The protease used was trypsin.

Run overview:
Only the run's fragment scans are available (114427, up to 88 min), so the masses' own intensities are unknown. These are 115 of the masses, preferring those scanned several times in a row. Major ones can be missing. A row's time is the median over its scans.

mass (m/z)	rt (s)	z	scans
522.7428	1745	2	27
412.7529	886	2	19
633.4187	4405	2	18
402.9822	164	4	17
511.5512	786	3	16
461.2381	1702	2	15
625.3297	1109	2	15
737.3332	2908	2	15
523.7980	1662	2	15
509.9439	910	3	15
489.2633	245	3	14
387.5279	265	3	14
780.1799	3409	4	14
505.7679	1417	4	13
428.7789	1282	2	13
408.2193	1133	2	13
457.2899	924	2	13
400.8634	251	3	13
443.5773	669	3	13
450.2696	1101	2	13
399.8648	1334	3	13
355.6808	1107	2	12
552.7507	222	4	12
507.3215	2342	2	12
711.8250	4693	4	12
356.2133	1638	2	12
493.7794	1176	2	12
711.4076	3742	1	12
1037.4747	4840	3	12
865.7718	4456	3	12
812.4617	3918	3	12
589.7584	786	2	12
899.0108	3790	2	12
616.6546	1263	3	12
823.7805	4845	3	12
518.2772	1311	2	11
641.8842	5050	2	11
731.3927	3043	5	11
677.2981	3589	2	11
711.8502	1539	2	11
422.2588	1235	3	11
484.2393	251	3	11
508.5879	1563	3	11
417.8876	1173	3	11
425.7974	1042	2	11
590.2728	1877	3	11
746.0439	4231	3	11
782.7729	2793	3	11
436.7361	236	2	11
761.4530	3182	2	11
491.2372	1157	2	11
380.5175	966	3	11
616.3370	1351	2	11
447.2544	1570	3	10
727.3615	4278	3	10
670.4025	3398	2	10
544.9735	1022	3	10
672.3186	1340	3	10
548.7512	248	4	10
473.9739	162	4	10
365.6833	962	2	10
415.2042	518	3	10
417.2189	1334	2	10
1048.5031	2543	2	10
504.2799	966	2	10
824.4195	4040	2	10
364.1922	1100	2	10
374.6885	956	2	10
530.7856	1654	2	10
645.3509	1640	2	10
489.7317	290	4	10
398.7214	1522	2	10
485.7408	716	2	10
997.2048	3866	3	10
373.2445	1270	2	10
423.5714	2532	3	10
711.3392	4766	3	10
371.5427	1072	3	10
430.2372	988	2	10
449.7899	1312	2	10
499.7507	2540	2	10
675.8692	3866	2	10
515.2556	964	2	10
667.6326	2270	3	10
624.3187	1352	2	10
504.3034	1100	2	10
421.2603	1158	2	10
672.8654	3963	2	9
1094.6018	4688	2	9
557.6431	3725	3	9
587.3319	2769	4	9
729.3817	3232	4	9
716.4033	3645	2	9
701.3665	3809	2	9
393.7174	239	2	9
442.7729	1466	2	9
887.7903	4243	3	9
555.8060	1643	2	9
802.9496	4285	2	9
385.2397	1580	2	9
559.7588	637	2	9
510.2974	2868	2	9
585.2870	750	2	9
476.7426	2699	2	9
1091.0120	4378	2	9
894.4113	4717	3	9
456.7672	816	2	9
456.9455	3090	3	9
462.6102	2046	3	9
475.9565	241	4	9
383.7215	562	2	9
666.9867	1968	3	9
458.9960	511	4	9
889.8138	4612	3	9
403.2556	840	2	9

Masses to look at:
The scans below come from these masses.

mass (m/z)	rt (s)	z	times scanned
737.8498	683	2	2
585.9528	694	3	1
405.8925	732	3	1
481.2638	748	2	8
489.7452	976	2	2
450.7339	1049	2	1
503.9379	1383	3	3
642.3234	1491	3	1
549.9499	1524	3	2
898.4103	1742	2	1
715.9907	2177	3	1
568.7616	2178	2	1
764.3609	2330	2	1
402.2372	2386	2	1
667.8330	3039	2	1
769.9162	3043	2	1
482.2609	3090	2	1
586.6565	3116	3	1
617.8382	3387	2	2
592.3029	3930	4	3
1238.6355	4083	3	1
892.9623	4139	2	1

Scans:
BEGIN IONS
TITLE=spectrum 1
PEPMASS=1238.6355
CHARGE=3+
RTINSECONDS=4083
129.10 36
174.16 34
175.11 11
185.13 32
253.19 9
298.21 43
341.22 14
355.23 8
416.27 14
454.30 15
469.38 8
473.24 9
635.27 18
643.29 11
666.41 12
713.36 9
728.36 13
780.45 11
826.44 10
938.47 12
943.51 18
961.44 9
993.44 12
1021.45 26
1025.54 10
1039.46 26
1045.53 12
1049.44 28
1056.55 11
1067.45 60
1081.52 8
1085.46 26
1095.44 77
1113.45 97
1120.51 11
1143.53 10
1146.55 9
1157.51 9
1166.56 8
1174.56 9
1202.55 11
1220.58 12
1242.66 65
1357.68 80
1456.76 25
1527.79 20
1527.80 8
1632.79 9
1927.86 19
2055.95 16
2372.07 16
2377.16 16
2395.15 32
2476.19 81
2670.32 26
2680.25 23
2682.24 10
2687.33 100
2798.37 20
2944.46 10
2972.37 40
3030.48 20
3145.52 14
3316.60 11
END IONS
Top candidate: LAIVGLDSGAQPITSEDGNFSLAVN(+0.98)GEIYNHIQLR at M+1 (prob. 90%)
Matched peaks: 298.21 = b3, 341.22 = internal AIVG, 355.23 = internal IQL, 416.27 = y3, 454.30 = b5, 643.29 = internal PITSED, 666.41 = y5, 780.45 = y6, 943.51 = y7, 1242.66 = y10, 1357.68 = y11, 1456.76 = y12, 1527.79 = y13, 2377.16 = y21, 2670.32 = y24-H2O, 2798.37 = y25-H2O, 2944.46 = y27, 3030.48 = b30-NH3, 3316.60 = y31

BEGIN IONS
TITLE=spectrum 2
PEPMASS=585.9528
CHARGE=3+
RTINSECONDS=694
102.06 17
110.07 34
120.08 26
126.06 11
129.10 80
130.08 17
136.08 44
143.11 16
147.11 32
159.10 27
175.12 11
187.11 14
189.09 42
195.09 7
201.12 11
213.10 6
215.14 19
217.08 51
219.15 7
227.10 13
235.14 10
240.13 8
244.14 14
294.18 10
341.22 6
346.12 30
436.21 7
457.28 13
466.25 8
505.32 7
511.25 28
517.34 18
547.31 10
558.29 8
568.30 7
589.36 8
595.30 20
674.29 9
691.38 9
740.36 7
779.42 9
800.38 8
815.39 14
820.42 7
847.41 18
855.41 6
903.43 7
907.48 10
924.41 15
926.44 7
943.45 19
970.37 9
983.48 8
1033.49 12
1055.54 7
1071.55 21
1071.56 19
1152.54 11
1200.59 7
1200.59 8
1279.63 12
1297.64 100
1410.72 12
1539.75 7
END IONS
Top candidate: SEEIPEKQEQYTFK (prob. 99%)
Matched peaks: 102.06 = immonium E, 120.08 = immonium F, 136.08 = immonium Y, 189.09 = a2, 217.08 = b2, 294.18 = y2, 346.12 = b3, 558.29 = y4, 815.39 = y6, 926.44 = y7-NH3, 943.45 = y7, 1071.55 = y8, 1200.59 = y9, 1279.63 = y10-H2O, 1297.64 = y10, 1410.72 = y11, 1539.75 = y12

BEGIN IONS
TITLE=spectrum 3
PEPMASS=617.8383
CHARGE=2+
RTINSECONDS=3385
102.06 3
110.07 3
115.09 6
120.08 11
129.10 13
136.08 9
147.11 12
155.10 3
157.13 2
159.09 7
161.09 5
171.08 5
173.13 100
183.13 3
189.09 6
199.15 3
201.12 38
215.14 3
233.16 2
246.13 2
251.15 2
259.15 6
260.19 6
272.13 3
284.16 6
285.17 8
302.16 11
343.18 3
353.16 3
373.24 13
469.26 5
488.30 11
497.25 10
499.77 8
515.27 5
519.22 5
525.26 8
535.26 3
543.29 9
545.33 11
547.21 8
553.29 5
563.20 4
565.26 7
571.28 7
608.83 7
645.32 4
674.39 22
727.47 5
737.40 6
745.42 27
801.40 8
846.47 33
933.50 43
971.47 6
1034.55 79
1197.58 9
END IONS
Top candidate: SLTSTAWDLLK (prob. 99%)
Matched peaks: 147.11 = y1, 159.09 = immonium W, 161.09 = internal TS-CO, 173.13 = a2, 189.09 = internal TS, 201.12 = b2, 215.14 = internal LT, 260.19 = y2, 488.30 = y4, 608.83 = precursor-H2O(2+), 674.39 = y5, 745.42 = y6, 846.47 = y7, 933.50 = y8, 1034.55 = y9

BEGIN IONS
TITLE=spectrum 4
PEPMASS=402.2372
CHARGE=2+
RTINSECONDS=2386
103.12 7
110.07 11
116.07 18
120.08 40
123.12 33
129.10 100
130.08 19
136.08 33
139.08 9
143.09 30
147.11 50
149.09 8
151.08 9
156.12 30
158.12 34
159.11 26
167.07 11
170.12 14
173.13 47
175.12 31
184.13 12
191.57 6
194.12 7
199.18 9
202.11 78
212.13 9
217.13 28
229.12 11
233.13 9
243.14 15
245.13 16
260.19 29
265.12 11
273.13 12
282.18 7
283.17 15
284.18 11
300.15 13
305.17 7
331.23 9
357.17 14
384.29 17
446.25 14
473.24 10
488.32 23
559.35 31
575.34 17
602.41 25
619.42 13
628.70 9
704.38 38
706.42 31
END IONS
Top candidate: PFLDALK (prob. 99%)
Matched peaks: 120.08 = immonium F, 147.11 = y1, 217.13 = a2, 245.13 = b2, 260.19 = y2, 300.15 = internal LDA, 331.23 = y3, 446.25 = y4, 473.24 = b4, 559.35 = y5, 706.42 = y6

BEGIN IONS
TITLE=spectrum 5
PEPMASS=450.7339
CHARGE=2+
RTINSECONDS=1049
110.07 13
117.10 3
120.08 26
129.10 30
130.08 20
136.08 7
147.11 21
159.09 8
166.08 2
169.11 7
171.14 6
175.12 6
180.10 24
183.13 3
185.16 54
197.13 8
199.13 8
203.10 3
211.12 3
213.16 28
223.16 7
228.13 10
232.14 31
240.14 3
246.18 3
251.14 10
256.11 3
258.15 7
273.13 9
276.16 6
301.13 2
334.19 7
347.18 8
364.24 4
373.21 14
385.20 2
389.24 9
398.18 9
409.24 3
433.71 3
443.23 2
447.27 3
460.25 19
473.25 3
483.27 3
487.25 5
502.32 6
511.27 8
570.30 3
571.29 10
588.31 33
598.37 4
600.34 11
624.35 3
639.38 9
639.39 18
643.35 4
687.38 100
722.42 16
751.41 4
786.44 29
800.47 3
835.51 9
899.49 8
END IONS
Top candidate: NWLNPEK (prob. 90%)
Matched peaks: 147.11 = y1, 159.09 = immonium W, 258.15 = y2-H2O, 273.13 = a2, 276.16 = y2, 301.13 = b2, 373.21 = y3, 385.20 = y6-NH3(2+), 487.25 = y4, 600.34 = y5

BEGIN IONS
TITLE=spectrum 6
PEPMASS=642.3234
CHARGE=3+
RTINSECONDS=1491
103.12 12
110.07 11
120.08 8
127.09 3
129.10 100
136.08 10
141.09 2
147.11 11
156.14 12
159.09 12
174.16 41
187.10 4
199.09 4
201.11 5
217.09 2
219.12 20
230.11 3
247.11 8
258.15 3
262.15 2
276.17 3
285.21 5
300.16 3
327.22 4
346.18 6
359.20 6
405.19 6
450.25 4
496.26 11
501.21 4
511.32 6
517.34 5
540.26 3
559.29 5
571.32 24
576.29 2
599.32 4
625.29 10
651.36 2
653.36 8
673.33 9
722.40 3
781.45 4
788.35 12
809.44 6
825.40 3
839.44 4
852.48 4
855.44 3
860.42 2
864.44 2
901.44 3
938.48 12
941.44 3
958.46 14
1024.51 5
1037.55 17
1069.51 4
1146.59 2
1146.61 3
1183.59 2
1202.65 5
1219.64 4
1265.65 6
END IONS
Top candidate: KEGIPAGWQGLDNGPETR (prob. 99%)
Matched peaks: 159.09 = immonium W, 258.15 = b2, 276.17 = y2, 559.29 = y5, 653.36 = b7, 673.33 = y6, 788.35 = y7, 825.40 = b16(2+), 839.44 = b8, 901.44 = y8, 941.44 = y9-NH3, 958.46 = y9, 1024.51 = b10

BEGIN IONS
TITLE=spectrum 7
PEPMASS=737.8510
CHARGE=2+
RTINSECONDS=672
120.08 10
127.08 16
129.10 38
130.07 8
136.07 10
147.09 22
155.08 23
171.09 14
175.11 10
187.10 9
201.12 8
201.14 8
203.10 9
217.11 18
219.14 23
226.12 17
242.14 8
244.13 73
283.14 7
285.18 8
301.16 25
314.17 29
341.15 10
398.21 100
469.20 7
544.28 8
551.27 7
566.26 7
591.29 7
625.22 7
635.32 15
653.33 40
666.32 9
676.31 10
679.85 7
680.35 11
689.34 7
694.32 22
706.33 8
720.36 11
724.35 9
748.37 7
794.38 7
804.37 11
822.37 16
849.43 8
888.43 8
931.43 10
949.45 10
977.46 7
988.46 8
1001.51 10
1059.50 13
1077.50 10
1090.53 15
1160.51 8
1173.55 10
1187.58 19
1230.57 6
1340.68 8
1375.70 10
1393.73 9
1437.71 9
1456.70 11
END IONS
Top candidate: GAPGADGPAGAPGTPGPQ (prob. 90%)
Matched peaks: 226.12 = b3, 244.13 = y2, 283.14 = b4, 398.21 = y4, 469.20 = b6, 635.32 = y7-H2O, 653.33 = y7, 666.32 = a9, 676.31 = b9-H2O, 694.32 = b9, 794.38 = a11, 804.37 = b11-H2O, 822.37 = b11, 1059.50 = b14-H2O, 1077.50 = b14

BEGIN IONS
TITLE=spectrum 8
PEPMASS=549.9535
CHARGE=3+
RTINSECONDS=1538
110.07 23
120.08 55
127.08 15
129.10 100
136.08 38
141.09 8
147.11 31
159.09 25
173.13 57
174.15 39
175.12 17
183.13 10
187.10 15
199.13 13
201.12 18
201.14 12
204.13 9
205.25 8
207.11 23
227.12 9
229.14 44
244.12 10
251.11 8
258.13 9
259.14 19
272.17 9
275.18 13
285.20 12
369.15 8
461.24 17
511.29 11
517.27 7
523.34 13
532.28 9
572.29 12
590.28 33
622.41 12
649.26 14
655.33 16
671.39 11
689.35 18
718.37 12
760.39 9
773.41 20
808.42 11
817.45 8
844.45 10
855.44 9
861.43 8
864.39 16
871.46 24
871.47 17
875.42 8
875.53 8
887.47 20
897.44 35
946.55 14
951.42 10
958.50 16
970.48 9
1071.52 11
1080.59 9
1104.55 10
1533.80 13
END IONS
Top candidate: KVWASVTDAVEGEAGK at M+1 (prob. 99%)
Matched peaks: 147.11 = y1, 159.09 = immonium W, 204.13 = y2, 461.24 = y5, 590.28 = y6, 671.39 = b6, 689.35 = y7, 760.39 = y8, 875.42 = y9, 887.47 = b8, 958.50 = b9

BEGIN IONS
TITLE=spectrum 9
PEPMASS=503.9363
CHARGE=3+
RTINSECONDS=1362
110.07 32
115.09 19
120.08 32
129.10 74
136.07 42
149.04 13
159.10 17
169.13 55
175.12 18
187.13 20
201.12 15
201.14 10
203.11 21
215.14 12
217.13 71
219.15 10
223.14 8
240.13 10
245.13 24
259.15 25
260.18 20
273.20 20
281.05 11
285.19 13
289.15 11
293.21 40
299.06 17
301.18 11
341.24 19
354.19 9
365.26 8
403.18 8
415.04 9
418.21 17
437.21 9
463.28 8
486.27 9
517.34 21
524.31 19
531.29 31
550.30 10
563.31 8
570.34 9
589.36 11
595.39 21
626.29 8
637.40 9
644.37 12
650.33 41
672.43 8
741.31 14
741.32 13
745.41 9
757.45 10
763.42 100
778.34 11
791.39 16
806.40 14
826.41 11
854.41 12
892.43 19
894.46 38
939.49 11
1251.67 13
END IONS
Top candidate: EHVAIANELIENR at M+2 (prob. 70%)
Matched peaks: 110.07 = immonium H, 175.12 = y1, 418.21 = y3, 437.21 = b4, 531.29 = y4, 550.30 = b5, 644.37 = y5

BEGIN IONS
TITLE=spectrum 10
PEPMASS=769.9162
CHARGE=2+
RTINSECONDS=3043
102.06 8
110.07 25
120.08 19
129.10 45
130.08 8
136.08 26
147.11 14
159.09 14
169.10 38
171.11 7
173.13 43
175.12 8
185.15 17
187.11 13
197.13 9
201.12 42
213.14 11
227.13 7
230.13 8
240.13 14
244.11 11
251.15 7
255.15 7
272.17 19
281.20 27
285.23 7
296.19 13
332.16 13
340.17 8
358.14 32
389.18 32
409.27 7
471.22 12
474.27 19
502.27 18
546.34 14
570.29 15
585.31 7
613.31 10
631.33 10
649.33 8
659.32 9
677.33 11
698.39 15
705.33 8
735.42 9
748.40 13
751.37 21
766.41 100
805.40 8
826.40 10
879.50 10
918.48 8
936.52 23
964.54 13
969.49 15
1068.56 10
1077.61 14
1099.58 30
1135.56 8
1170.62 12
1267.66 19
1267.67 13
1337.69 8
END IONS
Top candidate: SIAPAYGIPVVLHSD (prob. 99%)
Matched peaks: 110.07 = immonium H, 136.08 = immonium Y, 173.13 = a2, 201.12 = b2, 332.16 = internal PAY, 358.14 = y3, 389.18 = internal PAYG, 471.22 = y4, 502.27 = internal PAYGI, 546.34 = internal PVVLH, 570.29 = y5, 585.31 = b6-H2O, 748.40 = y7-H2O, 766.41 = y7, 879.50 = y8, 936.52 = y9, 1099.58 = y10, 1170.62 = y11, 1267.66 = y12

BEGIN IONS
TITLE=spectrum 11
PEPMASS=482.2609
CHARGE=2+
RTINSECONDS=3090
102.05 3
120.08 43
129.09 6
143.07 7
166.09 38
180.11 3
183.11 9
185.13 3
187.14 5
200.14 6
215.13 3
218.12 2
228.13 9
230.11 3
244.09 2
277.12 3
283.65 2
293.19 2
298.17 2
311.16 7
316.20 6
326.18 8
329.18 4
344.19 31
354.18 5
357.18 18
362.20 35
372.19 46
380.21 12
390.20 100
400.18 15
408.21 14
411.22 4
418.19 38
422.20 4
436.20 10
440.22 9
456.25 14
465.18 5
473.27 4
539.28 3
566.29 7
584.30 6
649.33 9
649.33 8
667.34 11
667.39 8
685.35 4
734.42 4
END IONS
Top candidate: QVEVQTIF (prob. 98%)
Matched peaks: 120.08 = immonium F, 166.09 = y1, 228.13 = b2, 329.18 = a3, 357.18 = b3, 362.20 = y3-H2O, 380.21 = y3, 456.25 = b4, 566.29 = b5-H2O, 584.30 = b5, 667.34 = b6-H2O, 685.35 = b6

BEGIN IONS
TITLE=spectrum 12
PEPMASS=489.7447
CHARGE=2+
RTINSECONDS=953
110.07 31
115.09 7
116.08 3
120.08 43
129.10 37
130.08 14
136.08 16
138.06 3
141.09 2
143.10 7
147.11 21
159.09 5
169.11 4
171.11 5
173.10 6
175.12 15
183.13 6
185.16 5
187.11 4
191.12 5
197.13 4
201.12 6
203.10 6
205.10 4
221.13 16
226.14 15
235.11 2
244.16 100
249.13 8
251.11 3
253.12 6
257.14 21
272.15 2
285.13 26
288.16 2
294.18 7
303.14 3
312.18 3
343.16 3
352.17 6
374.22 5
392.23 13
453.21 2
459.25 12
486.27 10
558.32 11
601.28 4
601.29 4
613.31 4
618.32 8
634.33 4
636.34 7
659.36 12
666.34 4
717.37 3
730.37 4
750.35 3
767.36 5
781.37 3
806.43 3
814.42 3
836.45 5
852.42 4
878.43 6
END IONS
Top candidate: GDFTVFHR (prob. 90%)
Matched peaks: 110.07 = immonium H, 120.08 = immonium F, 175.12 = y1, 312.18 = y2, 459.25 = y3, 558.32 = y4, 659.36 = y5, 806.43 = y6

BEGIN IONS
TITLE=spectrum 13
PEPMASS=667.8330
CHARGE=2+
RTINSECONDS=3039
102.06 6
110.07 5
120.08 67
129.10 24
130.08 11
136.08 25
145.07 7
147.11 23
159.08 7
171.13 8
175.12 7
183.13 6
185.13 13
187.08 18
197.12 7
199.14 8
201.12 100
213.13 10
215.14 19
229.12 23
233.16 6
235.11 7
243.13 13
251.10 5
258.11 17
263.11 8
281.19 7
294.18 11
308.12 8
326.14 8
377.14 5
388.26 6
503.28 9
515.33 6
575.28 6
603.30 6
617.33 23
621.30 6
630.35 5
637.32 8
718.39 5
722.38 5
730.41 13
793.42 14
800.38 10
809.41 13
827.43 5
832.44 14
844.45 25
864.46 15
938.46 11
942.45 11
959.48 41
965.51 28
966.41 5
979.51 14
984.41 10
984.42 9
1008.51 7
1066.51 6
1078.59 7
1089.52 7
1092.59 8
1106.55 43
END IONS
Top candidate: DIFDNLNDQLK (prob. 99%)
Matched peaks: 120.08 = immonium F, 147.11 = y1, 201.12 = a2, 229.12 = b2, 377.14 = internal FDN, 388.26 = y3, 503.28 = y4, 617.33 = y5, 730.41 = y6, 827.43 = y7-NH3, 844.45 = y7, 942.45 = y8-NH3, 959.48 = y8, 1089.52 = y9-NH3, 1106.55 = y9
Likely co-fragmented peptide: ELLFNEIETVK (2+, m/z 667.86): 243.13 = b2, 718.39 = y6, 832.44 = y7, 979.51 = y8, 1092.59 = y9

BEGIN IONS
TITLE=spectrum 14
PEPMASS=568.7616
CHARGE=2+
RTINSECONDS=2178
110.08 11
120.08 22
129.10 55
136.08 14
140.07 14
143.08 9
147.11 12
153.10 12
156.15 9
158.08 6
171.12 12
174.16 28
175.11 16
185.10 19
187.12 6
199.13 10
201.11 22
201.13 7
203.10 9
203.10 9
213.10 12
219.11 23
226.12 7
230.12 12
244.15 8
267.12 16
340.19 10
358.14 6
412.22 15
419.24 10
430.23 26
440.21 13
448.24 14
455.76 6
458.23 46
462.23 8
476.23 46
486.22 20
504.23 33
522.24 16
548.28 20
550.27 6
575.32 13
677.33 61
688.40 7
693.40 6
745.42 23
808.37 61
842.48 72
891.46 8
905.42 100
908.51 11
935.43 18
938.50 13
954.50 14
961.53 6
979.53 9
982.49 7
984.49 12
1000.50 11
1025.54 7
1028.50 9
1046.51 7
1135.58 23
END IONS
Top candidate: ETPMEEIMR at M+1 (prob. 99%)
Matched peaks: 203.10 = a2, 358.14 = internal PME, 419.24 = y3, 548.28 = y4, 677.33 = y5, 808.37 = y6, 905.42 = y7

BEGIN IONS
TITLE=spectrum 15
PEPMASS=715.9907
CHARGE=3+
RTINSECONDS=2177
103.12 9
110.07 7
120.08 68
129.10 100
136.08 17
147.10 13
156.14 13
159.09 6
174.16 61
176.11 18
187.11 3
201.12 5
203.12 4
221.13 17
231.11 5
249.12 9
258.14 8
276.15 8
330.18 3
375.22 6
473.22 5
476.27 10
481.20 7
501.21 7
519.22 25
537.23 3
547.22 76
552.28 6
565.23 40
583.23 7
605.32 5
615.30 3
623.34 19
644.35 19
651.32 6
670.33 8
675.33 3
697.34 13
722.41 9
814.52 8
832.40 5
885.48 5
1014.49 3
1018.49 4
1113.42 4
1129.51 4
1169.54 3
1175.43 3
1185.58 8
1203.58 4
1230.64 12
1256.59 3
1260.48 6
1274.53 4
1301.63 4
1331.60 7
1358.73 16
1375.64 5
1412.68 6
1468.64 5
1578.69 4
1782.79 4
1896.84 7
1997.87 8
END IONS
Top candidate: FTNWQHSDDEYVFTVEK at M+1 (prob. 99%)
Matched peaks: 110.07 = immonium H, 120.08 = immonium F, 129.10 = y1-H2O, 136.08 = immonium Y, 221.13 = a2, 231.11 = b2-H2O, 249.12 = b2, 258.14 = y2-H2O, 276.15 = y2, 375.22 = y3, 476.27 = y4, 623.34 = y5, 722.41 = y6, 885.48 = y7, 1260.48 = b10, 1331.60 = y11, 1468.64 = y12, 1578.69 = y13-H2O, 1782.79 = y14, 1896.84 = y15, 1997.87 = y16

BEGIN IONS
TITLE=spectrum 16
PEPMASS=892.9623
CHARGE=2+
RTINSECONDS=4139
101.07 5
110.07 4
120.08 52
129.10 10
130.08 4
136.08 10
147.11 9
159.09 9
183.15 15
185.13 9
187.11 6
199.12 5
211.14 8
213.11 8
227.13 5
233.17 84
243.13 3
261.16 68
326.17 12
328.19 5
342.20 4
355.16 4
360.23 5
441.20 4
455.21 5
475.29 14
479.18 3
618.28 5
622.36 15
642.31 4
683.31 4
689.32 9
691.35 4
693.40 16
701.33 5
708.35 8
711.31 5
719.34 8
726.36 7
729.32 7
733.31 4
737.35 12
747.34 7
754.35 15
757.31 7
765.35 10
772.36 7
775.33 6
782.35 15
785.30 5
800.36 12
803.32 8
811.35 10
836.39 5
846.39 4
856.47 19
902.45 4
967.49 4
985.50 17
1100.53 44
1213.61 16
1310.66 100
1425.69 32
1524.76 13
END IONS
Top candidate: FLVDPIDEYAFSQLK (prob. 99%)
Matched peaks: 101.07 = immonium Q, 120.08 = immonium F, 136.08 = immonium Y, 183.15 = internal PI-CO, 211.14 = internal PI, 233.17 = a2, 261.16 = b2, 326.17 = internal DPI, 328.19 = internal LVD, 360.23 = b3, 441.20 = internal DPID, 455.21 = internal PIDE, 475.29 = y4, 479.18 = internal DEYA, 618.28 = internal PIDEY, 622.36 = y5, 689.32 = internal PIDEYA, 693.40 = y6, 856.47 = y7, 967.49 = y8-H2O, 985.50 = y8, 1100.53 = y9, 1213.61 = y10, 1310.66 = y11, 1425.69 = y12, 1524.76 = y13

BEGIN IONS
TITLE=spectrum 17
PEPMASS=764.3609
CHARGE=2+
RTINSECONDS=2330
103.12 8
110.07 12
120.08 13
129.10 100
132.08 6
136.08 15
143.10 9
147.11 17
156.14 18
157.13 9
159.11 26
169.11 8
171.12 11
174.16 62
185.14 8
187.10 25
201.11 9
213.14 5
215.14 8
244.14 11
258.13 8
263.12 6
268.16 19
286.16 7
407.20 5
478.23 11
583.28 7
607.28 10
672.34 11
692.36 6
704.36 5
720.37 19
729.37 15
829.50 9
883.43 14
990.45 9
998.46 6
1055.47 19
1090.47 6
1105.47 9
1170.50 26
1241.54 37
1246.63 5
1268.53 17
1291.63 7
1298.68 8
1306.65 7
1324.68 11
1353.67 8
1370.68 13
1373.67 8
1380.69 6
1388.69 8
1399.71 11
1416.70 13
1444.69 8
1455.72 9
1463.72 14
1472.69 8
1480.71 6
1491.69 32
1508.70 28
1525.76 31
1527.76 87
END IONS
Top candidate: VSVADGDYLEAMEK at M+1 (prob. 99%)
Matched peaks: 129.10 = y1-H2O, 136.08 = immonium Y, 147.11 = y1, 268.16 = b3-H2O, 407.20 = y3, 478.23 = y4, 607.28 = y5, 720.37 = y6, 883.43 = y7, 998.46 = y8, 1055.47 = y9, 1170.50 = y10, 1241.54 = y11

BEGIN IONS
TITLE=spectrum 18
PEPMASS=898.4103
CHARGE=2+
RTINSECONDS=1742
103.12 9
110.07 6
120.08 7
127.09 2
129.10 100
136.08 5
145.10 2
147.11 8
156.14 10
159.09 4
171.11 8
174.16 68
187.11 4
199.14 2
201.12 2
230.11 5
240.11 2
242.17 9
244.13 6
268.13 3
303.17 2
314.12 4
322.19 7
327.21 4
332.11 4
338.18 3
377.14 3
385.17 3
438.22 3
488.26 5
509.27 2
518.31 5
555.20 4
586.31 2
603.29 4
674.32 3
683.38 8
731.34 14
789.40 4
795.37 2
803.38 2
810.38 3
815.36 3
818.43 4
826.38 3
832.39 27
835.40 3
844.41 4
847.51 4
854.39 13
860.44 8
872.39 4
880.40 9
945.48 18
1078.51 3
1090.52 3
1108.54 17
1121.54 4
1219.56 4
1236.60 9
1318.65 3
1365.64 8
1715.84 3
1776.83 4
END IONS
Top candidate: ESDVEQYITGADQQGR (prob. 99%)
Matched peaks: 136.08 = immonium Y, 332.11 = b3, 488.26 = y4, 603.29 = y5, 674.32 = y6, 731.34 = y7, 815.36 = y8-NH3, 832.39 = y8, 945.48 = y9, 1090.52 = y10-H2O, 1108.54 = y10, 1219.56 = y11-NH3, 1236.60 = y11, 1365.64 = y12

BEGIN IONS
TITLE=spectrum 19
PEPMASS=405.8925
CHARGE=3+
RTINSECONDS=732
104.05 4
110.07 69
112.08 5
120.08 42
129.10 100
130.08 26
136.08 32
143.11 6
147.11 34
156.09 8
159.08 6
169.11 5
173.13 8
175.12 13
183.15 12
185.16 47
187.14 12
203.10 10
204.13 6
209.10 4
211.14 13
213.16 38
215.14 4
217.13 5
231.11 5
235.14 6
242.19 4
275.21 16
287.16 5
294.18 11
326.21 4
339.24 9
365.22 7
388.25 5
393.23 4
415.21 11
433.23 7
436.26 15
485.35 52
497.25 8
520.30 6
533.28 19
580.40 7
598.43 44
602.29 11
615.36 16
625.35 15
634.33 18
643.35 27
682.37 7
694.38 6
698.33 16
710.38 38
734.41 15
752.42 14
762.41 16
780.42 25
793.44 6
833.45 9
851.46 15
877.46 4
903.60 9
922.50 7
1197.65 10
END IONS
Top candidate: EFRPLHAAFK (prob. 90%)
Matched peaks: 110.07 = immonium H, 120.08 = immonium F, 129.10 = y1-H2O, 287.16 = y5(2+), 294.18 = y2, 365.22 = y3, 393.23 = internal LHAA, 415.21 = b3-H2O, 436.26 = y4, 615.36 = a5, 625.35 = b5-H2O, 643.35 = b5, 752.42 = a6, 762.41 = b6-H2O, 780.42 = b6, 833.45 = b7-H2O, 851.46 = b7, 922.50 = b8

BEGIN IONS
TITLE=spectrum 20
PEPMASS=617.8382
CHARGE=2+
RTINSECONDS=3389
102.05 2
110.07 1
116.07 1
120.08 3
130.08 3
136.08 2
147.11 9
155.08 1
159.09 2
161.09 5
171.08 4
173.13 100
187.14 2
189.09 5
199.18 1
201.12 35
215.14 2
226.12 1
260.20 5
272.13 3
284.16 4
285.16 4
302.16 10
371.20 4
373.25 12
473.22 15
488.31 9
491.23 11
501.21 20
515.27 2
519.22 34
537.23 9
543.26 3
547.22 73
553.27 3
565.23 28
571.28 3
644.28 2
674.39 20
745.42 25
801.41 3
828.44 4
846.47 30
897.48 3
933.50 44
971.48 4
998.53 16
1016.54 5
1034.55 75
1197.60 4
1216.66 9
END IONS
The same precursor as scan 3 and at about the same time. Shared peaks include that scan's y1, y2, y4, y5, y6, y7, y8 and y9.
Top candidate: SLTSTAWDLLK (prob. 99%)
Matched peaks: 130.08 = y1-NH3, 147.11 = y1, 159.09 = immonium W, 161.09 = internal TS-CO, 171.08 = internal TS-H2O, 173.13 = a2, 187.14 = internal LT-CO, 189.09 = internal TS, 201.12 = b2, 215.14 = internal LT, 260.20 = y2, 284.16 = b3-H2O, 371.20 = b4-H2O, 488.31 = y4, 674.39 = y5, 745.42 = y6, 846.47 = y7, 933.50 = y8, 1016.54 = y9-H2O, 1034.55 = y9

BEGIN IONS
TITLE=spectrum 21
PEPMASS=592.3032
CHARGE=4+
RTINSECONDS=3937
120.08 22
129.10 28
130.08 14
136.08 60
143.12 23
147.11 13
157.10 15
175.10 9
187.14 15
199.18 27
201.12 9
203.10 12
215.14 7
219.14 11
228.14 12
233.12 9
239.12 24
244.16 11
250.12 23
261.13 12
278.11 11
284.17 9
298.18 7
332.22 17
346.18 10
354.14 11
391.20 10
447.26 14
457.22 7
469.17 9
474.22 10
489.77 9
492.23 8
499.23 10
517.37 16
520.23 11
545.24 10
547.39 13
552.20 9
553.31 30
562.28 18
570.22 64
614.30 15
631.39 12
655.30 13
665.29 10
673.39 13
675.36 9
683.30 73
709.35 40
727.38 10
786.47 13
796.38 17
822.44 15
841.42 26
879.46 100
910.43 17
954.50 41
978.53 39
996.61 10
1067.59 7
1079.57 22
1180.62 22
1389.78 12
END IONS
Top candidate: THDTDILNYLTTVGLFDDGKK (prob. 99%)
Matched peaks: 120.08 = immonium F, 129.10 = y1-H2O, 130.08 = y1-NH3, 136.08 = immonium Y, 147.11 = y1, 187.14 = internal LT-CO, 201.12 = internal TV, 203.10 = internal TT, 215.14 = internal LT, 228.14 = internal LN, 239.12 = b2, 250.12 = internal NY-CO, 278.11 = internal NY, 346.18 = y6-H2O(2+), 354.14 = b3, 391.20 = internal LNY, 447.26 = y4, 469.17 = internal HDTD, 489.77 = y9(2+), 552.20 = b5-H2O, 562.28 = y5, 570.22 = b5, 655.30 = a6, 665.29 = b6-H2O, 683.30 = b6, 709.35 = y6, 796.38 = b7, 822.44 = y7, 879.46 = y8, 910.43 = b8, 978.53 = y9, 1079.57 = y10, 1180.62 = y11

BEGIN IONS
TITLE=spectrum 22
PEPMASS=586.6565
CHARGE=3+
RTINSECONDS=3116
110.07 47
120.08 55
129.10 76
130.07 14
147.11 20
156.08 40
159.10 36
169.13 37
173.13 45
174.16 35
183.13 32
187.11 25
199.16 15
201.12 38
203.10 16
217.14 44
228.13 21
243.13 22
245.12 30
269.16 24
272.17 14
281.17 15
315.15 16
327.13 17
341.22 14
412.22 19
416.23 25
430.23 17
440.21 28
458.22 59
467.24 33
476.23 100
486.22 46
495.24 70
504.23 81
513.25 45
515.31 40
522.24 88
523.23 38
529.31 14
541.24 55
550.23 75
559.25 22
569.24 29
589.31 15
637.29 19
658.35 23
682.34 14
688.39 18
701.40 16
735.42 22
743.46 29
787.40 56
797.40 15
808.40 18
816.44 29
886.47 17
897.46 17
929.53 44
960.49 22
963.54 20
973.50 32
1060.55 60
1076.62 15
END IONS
Top candidate: PDNLELLEVNVHLPR (prob. 65%)
Matched peaks: 110.07 = immonium H, 272.17 = y2, 327.13 = b3, 412.22 = a4, 440.21 = b4, 682.34 = b6, 735.42 = y6, 963.54 = y8, 1076.62 = y9

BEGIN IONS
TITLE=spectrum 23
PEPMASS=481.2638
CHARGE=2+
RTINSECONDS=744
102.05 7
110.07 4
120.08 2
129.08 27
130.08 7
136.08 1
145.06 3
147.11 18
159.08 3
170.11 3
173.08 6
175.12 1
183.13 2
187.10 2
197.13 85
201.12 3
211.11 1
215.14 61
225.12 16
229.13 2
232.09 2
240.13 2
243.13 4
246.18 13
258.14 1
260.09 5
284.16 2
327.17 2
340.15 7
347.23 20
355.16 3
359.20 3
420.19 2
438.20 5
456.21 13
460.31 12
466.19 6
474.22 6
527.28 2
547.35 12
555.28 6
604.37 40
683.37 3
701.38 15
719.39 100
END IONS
Top candidate: ELDLGSSLK (prob. 45%)
Matched peaks: 102.05 = a1, 130.08 = y1-NH3, 145.06 = internal GS, 147.11 = y1, 201.12 = internal SL, 215.14 = a2, 225.12 = b2-H2O, 232.09 = internal GSS, 240.13 = internal LGS-H2O, 243.13 = b2, 258.14 = internal LGS, 340.15 = b3-H2O, 347.23 = y3, 604.37 = y6, 701.38 = y7-H2O, 719.39 = y7

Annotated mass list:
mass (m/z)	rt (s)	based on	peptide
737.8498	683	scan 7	GAPGADGPAGAPGTPGPQ
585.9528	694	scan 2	SEEIPEKQEQYTFK
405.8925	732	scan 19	EFRPLHAAFK
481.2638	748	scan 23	ELDLGSSLK (only a guess)
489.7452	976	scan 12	GDFTVFHR
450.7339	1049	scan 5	NWLNPEK
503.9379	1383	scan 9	EHVAIANELIENR at M+2 (uncertain)
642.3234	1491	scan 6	KEGIPAGWQGLDNGPETR
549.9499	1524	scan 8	KVWASVTDAVEGEAGK at M+1
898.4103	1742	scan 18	ESDVEQYITGADQQGR
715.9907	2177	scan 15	FTNWQHSDDEYVFTVEK at M+1
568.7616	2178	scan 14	ETPMEEIMR at M+1
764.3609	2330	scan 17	VSVADGDYLEAMEK at M+1
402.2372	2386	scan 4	PFLDALK
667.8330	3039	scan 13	DIFDNLNDQLK
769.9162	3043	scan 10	SIAPAYGIPVVLHSD
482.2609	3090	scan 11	QVEVQTIF
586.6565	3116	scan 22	PDNLELLEVNVHLPR (uncertain)
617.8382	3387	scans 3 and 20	SLTSTAWDLLK
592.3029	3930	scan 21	THDTDILNYLTTVGLFDDGKK
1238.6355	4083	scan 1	LAIVGLDSGAQPITSEDGNFSLAVN(+0.98)GEIYNHIQLR at M+1
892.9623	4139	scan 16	FLVDPIDEYAFSQLK